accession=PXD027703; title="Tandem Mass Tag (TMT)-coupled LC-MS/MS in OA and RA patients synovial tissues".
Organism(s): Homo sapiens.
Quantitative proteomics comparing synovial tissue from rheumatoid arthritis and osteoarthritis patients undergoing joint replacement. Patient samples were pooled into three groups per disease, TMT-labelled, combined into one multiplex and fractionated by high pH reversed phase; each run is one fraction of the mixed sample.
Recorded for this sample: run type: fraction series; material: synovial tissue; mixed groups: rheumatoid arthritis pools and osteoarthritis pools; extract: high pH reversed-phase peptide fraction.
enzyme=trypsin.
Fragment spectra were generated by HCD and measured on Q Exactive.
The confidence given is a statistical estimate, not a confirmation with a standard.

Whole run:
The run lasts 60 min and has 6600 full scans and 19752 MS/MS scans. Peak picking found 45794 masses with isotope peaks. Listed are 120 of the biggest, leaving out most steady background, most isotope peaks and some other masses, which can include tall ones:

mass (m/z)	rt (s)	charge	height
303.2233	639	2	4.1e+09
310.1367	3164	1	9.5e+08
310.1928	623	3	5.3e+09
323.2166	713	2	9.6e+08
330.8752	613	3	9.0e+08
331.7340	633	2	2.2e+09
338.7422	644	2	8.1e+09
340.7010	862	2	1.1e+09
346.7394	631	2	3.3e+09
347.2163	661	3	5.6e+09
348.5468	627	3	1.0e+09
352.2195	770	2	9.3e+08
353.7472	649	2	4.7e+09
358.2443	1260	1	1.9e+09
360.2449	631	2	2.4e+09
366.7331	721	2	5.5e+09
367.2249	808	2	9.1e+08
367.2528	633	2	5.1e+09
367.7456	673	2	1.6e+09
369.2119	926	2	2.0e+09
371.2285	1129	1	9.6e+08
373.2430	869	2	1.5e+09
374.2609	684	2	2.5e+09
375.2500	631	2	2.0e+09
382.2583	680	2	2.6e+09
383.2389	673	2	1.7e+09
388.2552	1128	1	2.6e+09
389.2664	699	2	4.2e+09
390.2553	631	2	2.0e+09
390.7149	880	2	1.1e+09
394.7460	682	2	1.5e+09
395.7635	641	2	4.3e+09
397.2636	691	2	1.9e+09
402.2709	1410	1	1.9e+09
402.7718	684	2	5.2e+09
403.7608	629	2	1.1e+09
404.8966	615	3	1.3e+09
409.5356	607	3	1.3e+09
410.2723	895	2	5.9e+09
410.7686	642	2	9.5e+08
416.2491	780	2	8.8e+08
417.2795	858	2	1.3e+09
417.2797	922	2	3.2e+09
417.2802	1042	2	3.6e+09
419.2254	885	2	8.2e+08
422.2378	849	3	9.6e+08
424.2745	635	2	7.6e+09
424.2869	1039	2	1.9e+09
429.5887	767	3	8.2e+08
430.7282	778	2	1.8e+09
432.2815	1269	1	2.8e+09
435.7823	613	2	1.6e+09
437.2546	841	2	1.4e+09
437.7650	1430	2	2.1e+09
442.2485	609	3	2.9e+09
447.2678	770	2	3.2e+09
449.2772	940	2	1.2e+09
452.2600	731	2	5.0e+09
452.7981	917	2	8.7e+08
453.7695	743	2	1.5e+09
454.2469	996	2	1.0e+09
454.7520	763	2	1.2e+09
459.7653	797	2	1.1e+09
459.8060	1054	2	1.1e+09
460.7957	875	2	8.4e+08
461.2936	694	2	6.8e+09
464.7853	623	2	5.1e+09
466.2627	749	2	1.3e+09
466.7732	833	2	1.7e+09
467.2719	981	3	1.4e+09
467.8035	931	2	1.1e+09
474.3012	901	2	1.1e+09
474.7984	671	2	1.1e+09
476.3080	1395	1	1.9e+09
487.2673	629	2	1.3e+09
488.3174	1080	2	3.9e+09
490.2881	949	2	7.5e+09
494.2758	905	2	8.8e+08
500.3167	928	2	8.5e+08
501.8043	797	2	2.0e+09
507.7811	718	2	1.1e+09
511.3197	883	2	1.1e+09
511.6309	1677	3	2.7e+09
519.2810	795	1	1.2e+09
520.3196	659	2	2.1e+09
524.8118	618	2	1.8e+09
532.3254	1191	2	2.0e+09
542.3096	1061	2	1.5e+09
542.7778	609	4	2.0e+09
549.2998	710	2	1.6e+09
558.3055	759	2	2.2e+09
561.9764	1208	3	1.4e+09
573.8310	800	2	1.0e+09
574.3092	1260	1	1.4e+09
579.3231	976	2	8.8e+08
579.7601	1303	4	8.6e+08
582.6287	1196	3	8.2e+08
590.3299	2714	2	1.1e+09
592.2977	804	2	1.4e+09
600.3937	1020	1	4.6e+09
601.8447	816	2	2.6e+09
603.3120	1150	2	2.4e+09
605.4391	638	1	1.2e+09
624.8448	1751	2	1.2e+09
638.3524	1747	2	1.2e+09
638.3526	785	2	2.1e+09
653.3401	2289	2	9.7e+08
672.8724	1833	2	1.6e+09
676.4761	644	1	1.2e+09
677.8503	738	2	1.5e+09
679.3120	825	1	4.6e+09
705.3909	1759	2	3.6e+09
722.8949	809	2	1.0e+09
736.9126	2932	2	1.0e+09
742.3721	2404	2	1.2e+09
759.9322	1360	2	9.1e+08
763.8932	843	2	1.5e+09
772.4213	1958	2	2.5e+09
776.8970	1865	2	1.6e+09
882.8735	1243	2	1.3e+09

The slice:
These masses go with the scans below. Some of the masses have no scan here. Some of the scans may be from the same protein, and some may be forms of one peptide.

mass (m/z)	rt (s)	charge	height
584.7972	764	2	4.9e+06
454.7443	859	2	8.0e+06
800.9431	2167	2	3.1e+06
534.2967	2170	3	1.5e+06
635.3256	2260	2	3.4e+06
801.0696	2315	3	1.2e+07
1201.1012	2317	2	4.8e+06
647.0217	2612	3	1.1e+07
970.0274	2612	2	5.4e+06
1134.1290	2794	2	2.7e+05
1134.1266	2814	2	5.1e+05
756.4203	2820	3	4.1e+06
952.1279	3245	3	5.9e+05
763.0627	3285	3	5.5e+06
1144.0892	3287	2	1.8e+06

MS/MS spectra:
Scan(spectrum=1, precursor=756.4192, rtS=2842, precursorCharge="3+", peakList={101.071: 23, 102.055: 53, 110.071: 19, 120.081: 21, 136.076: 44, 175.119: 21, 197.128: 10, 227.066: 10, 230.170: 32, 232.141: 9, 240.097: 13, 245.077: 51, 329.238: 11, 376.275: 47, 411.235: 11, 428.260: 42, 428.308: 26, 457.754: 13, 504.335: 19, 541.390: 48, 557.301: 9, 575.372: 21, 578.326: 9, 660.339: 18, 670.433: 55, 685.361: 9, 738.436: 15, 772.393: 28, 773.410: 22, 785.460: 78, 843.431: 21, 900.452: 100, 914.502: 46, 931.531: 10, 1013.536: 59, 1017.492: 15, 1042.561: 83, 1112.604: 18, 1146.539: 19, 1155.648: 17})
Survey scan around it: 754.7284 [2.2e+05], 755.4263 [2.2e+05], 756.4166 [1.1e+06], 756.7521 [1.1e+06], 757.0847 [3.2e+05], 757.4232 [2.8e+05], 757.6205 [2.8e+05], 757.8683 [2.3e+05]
Assigned peaks: 175.119 (y1 +R), 232.141 (y2 +G), 428.260 (y4 +PV), 557.301 (y5 +E), 685.361 (y6 +Q), 772.393 (y7 +S), 843.431 (y8 +A), 900.452 (y9 +G), 1013.536 (y10 +L), 1112.604 (y11 +V), 329.238 (b1 +(+229.16)-V), 428.308 (b2 +V), 541.390 (b3 +I), 670.433 (b4 +E), 785.460 (b5 +D), 914.502 (b6 +E), 1042.561 (b7 +Q), 1155.648 (b8 +L), 411.235 (y4-NH3), 197.128 (int PV), 227.066 (int ED-H2O), 245.077 (int ED), 101.071 (Q immonium), 102.055 (E immonium), 230.170 (intact tag)
Best match: (+229.16)-VVIEDEQLVLGASQEPVGR, 0.99
Protein: Twinfilin-2 (TWF2, Q6IBS0)

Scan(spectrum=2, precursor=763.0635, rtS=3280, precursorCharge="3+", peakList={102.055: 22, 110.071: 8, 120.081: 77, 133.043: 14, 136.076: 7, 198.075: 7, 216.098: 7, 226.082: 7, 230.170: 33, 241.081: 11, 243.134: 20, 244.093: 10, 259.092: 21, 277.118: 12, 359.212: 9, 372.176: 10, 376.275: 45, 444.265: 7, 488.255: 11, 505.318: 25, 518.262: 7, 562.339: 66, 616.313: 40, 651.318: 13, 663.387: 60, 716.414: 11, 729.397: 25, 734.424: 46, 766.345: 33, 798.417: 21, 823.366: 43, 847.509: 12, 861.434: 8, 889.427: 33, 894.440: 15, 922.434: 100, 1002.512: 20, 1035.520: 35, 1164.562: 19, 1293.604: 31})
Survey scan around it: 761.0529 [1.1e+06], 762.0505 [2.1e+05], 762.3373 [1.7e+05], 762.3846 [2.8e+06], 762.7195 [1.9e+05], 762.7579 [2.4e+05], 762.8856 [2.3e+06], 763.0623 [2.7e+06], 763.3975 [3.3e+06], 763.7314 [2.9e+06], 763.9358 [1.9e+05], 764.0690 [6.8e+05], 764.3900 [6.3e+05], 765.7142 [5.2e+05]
Assigned peaks: 376.275 (y1 +K(+229.16)), 505.318 (y2 +E), 562.339 (y3 +G), 663.387 (y4 +T), 734.424 (y5 +A), 847.509 (y6 +L), 359.212 (b1 +(+229.16)-E), 488.255 (b2 +E), 651.318 (b3 +Y), 766.345 (b4 +N(+0.98)), 823.366 (b5 +G), 922.434 (b6 +V), 1035.520 (b7 +I), 1164.562 (b8 +E), 1293.604 (b9 +E), 716.414 (y5-H2O), 894.440 (a6), 241.081 (int EE-H2O), 243.134 (int IE), 259.092 (int EE), 277.118 (int EF), 372.176 (int IEE), 102.055 (E immonium), 120.081 (F immonium), 136.076 (Y immonium), 230.170 (intact tag)
Best match: (+229.16)-EEYN(+0.98)GVIEEFLATGEK(+229.16), 0.99
Protein: Aminopeptidase B (RNPEP, Q9H4A4)

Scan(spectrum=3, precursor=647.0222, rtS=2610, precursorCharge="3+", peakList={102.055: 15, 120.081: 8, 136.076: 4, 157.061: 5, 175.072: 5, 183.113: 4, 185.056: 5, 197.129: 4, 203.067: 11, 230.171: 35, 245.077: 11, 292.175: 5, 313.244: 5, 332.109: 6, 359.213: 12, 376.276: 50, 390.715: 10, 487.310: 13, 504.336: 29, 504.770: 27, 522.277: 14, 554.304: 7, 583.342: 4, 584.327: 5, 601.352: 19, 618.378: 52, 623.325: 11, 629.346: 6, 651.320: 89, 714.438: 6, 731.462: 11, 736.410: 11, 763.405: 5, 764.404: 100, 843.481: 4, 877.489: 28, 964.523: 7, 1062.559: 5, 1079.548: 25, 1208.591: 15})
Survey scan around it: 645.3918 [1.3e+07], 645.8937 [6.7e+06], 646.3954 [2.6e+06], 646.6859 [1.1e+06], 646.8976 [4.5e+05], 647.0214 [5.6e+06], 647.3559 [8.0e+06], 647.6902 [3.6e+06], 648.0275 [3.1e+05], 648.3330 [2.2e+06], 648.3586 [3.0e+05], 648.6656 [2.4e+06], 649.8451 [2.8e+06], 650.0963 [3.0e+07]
Assigned peaks: 376.276 (y1 +K(+229.16)), 504.336 (y2 +Q), 618.378 (y3 +N), 731.462 (y4 +L), 1062.559 (y7 +SDE), 359.213 (b1 +(+229.16)-E), 522.277 (b2 +Y), 651.320 (b3 +E), 764.404 (b4 +L), 877.489 (b5 +L), 964.523 (b6 +S), 1079.548 (b7 +D), 1208.591 (b8 +E), 487.310 (y2-NH3), 601.352 (y3-NH3), 714.438 (y4-NH3), 843.481 (y5-NH3), 623.325 (a3), 736.410 (a4), 175.072 (int SD-CO), 185.056 (int SD-H2O), 203.067 (int SD), 245.077 (int DE), 332.109 (int SDE), 102.055 (E immonium), 136.076 (Y immonium), 230.171 (intact tag)
Best match: (+229.16)-EYELLSDELNQK(+229.16), 0.99
Protein: Kinesin-1 heavy chain (KIF5B, P33176)

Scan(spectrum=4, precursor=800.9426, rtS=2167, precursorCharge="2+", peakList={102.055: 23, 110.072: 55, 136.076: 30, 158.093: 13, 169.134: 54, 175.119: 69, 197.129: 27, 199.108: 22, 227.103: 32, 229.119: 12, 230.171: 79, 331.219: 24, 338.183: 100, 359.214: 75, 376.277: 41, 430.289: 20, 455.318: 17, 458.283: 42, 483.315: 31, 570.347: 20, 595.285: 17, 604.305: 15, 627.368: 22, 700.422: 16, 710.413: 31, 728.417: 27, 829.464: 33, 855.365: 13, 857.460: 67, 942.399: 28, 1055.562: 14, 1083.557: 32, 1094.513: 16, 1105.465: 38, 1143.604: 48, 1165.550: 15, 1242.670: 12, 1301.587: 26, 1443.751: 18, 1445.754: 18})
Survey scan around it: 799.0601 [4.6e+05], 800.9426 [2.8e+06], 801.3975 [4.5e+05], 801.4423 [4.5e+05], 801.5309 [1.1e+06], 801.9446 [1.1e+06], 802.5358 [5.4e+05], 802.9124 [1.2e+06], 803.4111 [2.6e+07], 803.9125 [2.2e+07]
Assigned peaks: 175.119 (y1 +R), 604.305 (y5), 1143.604 (y10), 1242.670 (y11 +V), 359.214 (b1 +(+229.16)-E), 458.283 (b2 +V), 158.093 (y1-NH3), 331.219 (a1), 430.289 (a2), 102.055 (E immonium), 230.171 (intact tag)
Best match: (+229.16)-EVPISLEVSQDR, 0.90
Protein: Synemin (SYNM, O15061)

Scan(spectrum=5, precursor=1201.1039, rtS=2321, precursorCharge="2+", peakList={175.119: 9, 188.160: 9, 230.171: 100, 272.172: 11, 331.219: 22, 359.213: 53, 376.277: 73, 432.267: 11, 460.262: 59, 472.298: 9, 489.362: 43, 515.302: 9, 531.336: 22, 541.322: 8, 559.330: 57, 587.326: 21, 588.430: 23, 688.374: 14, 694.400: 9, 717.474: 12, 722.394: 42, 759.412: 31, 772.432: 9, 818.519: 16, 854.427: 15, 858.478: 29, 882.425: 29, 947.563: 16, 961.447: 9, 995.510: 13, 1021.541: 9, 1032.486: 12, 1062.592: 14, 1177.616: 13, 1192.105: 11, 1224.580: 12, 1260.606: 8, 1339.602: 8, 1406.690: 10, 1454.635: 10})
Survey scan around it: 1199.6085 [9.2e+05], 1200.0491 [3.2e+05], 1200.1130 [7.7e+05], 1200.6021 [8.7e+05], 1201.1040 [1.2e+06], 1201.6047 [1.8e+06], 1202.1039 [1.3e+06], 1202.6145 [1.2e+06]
Assigned peaks: 376.277 (y1 +K(+229.16)), 489.362 (y2 +L), 588.430 (y3 +V), 717.474 (y4 +E), 818.519 (y5 +T), 947.563 (y6 +E), 1062.592 (y7 +D), 1177.616 (y8 +D), 1406.690 (y10 +ND), 359.213 (b1 +(+229.16)-E), 460.262 (b2 +T), 559.330 (b3 +V), 722.394 (b4 +Y), 882.425 (b5 +C(+57.02)), 995.510 (b6 +L), 1224.580 (b8 +ND), 1339.602 (b9 +D), 1454.635 (b10 +D), 541.322 (b3-H2O), 331.219 (a1), 432.267 (a2), 531.336 (a3), 694.400 (a4), 854.427 (a5), 230.171 (intact tag)
Best match: (+229.16)-ETVYC(+57.02)LNDDDETEVLK(+229.16), 0.99
Protein: X-ray repair cross-complementing protein 5 (XRCC5, P13010)

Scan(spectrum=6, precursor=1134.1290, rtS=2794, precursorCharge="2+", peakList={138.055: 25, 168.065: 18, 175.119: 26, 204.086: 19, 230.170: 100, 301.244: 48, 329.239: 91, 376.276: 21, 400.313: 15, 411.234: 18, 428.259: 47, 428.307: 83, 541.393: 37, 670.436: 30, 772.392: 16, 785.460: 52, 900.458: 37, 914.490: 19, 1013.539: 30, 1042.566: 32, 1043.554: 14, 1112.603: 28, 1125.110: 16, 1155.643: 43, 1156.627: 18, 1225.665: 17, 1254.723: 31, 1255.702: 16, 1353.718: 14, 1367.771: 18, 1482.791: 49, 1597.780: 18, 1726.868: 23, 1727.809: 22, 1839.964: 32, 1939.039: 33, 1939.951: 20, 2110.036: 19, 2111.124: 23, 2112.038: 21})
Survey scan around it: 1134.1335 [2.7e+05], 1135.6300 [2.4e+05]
Same neutral mass as scan 1, at another charge. Shared peaks include that scan's b7, b8, y1, y4, y7, y9, y10 and y11.
Assigned peaks: 175.119 (y1 +R), 428.259 (y4 +PVG), 772.392 (y7 +SQE), 900.458 (y9 +GA), 1013.539 (y10 +L), 1112.603 (y11 +V), 1225.665 (y12 +L), 1482.791 (y14 +EQ), 1726.868 (y16 +ED), 1939.039 (y18 +VI), 329.239 (b1 +(+229.16)-V), 428.307 (b2 +V), 541.393 (b3 +I), 670.436 (b4 +E), 785.460 (b5 +D), 914.490 (b6 +E), 1042.566 (b7 +Q), 1155.643 (b8 +L), 1254.723 (b9 +V), 1367.771 (b10 +L), 1839.964 (b15), 411.234 (y4-NH3), 301.244 (a1), 400.313 (a2), 1125.110 (p-H2O++), 230.170 (intact tag)
Best match: (+229.16)-VVIEDEQLVLGASQEPVGR, 0.99
Protein: Twinfilin-2 (TWF2, Q6IBS0)

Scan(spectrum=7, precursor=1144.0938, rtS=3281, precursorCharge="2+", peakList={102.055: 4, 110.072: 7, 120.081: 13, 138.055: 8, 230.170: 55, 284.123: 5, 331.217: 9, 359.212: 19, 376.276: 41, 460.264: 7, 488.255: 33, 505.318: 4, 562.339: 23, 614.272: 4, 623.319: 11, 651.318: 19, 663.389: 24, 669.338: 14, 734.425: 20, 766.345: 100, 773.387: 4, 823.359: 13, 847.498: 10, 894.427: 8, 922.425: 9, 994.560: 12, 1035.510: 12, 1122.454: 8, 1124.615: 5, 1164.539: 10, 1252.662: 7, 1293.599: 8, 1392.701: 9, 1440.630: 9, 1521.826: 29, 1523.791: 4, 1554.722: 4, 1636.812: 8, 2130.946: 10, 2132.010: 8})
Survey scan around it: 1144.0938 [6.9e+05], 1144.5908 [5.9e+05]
Same neutral mass as scan 2, in a different charge state and at about the same time. Shared peaks include scan 2's b7, b9, y1, y2, y3, y4, y5 and y6.
Assigned peaks: 376.276 (y1 +K(+229.16)), 505.318 (y2 +E), 562.339 (y3 +G), 663.389 (y4 +T), 734.425 (y5 +A), 847.498 (y6 +L), 994.560 (y7 +F), 1252.662 (y9 +EE), 1521.826 (y12 +GVI), 359.212 (b1 +(+229.16)-E), 488.255 (b2 +E), 651.318 (b3 +Y), 766.345 (b4 +N(+0.98)), 823.359 (b5 +G), 922.425 (b6 +V), 1035.510 (b7 +I), 1293.599 (b9 +EE), 331.217 (a1), 460.264 (a2), 623.319 (a3), 102.055 (E immonium), 120.081 (F immonium), 230.170 (intact tag)
Best match: (+229.16)-EEYN(+0.98)GVIEEFLATGEK(+229.16), 0.99
Protein: Aminopeptidase B (RNPEP, Q9H4A4)

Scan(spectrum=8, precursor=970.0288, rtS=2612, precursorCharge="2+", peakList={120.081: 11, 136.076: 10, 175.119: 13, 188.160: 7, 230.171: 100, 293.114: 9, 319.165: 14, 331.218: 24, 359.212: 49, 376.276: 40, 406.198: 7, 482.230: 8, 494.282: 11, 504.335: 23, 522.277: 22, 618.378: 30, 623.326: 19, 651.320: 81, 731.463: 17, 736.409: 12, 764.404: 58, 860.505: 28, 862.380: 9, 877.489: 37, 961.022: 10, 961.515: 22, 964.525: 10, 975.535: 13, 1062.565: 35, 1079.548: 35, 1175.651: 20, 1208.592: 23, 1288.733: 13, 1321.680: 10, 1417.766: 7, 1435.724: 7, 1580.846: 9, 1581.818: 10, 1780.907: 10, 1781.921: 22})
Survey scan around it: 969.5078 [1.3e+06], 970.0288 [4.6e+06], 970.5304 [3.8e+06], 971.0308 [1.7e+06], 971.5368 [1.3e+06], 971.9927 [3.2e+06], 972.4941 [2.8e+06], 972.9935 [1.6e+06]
The same neutral mass as scan 3, at another charge and at about the same time. Shared peaks include scan 3's b6, b7, b8, y1, y2, y3, y4 and y7.
Assigned peaks: 376.276 (y1 +K(+229.16)), 504.335 (y2 +Q), 618.378 (y3 +N), 731.463 (y4 +L), 860.505 (y5 +E), 975.535 (y6 +D), 1062.565 (y7 +S), 1175.651 (y8 +L), 1288.733 (y9 +L), 1417.766 (y10 +E), 1580.846 (y11 +Y), 359.212 (b1 +(+229.16)-E), 522.277 (b2 +Y), 651.320 (b3 +E), 764.404 (b4 +L), 877.489 (b5 +L), 964.525 (b6 +S), 1079.548 (b7 +D), 1208.592 (b8 +E), 1321.680 (b9 +L), 1435.724 (b10 +N), 331.218 (a1), 494.282 (a2), 623.326 (a3), 736.409 (a4), 961.022 (p-H2O++), 961.515 (p-NH3++), 293.114 (int YE), 406.198 (int YEL), 136.076 (Y immonium), 230.171 (intact tag)
Best match: (+229.16)-EYELLSDELNQK(+229.16), 0.99
Protein: Kinesin-1 heavy chain (KIF5B, P33176)

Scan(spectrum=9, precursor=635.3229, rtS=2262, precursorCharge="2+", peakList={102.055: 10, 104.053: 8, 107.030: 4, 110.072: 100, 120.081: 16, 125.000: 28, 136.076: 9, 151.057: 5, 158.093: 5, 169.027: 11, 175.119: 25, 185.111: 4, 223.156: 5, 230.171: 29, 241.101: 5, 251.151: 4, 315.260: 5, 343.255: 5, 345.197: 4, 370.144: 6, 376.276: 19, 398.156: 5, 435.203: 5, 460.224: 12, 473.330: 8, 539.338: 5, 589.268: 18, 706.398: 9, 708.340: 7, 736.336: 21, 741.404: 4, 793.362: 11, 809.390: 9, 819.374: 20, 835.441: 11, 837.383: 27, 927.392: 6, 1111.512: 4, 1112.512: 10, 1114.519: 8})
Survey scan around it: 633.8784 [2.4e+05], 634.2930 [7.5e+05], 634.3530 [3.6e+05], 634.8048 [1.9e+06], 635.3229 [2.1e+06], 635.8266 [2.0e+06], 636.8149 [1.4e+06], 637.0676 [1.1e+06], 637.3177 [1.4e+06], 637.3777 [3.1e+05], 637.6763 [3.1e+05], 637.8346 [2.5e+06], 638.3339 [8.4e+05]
Assigned peaks: 175.119 (y1 +R), 435.203 (y3 +ME), 927.392 (y7), 343.255 (b1 +(+229.16)-L), 706.398 (b4 +SFE), 835.441 (b5 +E), 158.093 (y1-NH3), 315.260 (a1), 102.055 (E immonium), 104.053 (M immonium), 120.081 (F immonium), 230.171 (intact tag)
Best match: (+229.16)-LSFEEMER, 0.98
Protein: Nexilin (NEXN, Q0ZGT2)

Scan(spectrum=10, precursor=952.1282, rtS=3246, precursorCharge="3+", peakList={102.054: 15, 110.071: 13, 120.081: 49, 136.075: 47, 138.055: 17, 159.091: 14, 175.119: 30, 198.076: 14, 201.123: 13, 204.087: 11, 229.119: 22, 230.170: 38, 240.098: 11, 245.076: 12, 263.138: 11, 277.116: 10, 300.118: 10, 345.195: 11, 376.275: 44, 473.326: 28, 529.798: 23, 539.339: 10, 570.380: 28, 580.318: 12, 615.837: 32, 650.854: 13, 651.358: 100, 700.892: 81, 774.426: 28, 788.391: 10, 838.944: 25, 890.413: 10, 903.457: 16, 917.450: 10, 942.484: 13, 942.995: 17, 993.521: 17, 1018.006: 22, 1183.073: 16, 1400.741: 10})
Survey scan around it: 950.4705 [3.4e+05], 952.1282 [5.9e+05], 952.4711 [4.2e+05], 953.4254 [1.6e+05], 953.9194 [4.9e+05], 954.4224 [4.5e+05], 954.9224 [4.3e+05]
Assigned peaks: 345.195 (b1 +(+229.16)-D), 529.798 (b6++), 580.318 (b7++ +T), 615.837 (b8++ +A), 651.358 (b9++ +A), 700.892 (b10++ +V), 774.426 (b11++ +F), 838.944 (b12++ +E), 903.457 (b13++ +E), 1018.006 (b16++ +GGD), 201.123 (int DL-CO), 229.119 (int DL), 277.116 (int FE), 102.054 (E immonium), 120.081 (F immonium), 230.170 (intact tag)
Best match: (+229.16)-DK(+229.16)PSGDTAAVFEEGGDVDDLLDM, 0.90
Protein: X-ray repair cross-complementing protein 5 (XRCC5, P13010)

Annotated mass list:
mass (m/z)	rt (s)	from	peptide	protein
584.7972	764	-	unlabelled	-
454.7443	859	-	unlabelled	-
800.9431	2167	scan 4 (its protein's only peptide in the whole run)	(+229.16)-EVPISLEVSQDR	SYNM (rests on one peptide)
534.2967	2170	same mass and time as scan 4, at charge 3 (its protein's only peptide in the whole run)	(+229.16)-EVPISLEVSQDR	SYNM (rests on one peptide)
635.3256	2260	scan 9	(+229.16)-LSFEEMER	NEXN
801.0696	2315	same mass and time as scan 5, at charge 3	(+229.16)-ETVYC(+57.02)LNDDDETEVLK(+229.16)	XRCC5
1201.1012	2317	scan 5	(+229.16)-ETVYC(+57.02)LNDDDETEVLK(+229.16)	XRCC5
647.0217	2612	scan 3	(+229.16)-EYELLSDELNQK(+229.16)	KIF5B
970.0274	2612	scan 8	(+229.16)-EYELLSDELNQK(+229.16)	KIF5B
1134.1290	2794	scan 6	(+229.16)-VVIEDEQLVLGASQEPVGR	TWF2
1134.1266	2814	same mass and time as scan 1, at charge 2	(+229.16)-VVIEDEQLVLGASQEPVGR	TWF2
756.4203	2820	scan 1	(+229.16)-VVIEDEQLVLGASQEPVGR	TWF2
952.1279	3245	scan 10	(+229.16)-DK(+229.16)PSGDTAAVFEEGGDVDDLLDM	XRCC5
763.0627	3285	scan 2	(+229.16)-EEYN(+0.98)GVIEEFLATGEK(+229.16)	RNPEP
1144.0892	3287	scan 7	(+229.16)-EEYN(+0.98)GVIEEFLATGEK(+229.16)	RNPEP

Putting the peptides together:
- Scans 5 and 10: 2 peptides of X-ray repair cross-complementing protein 5 (XRCC5, P13010). These scans cover residues 292-307 and 709-731 of its 732 residues.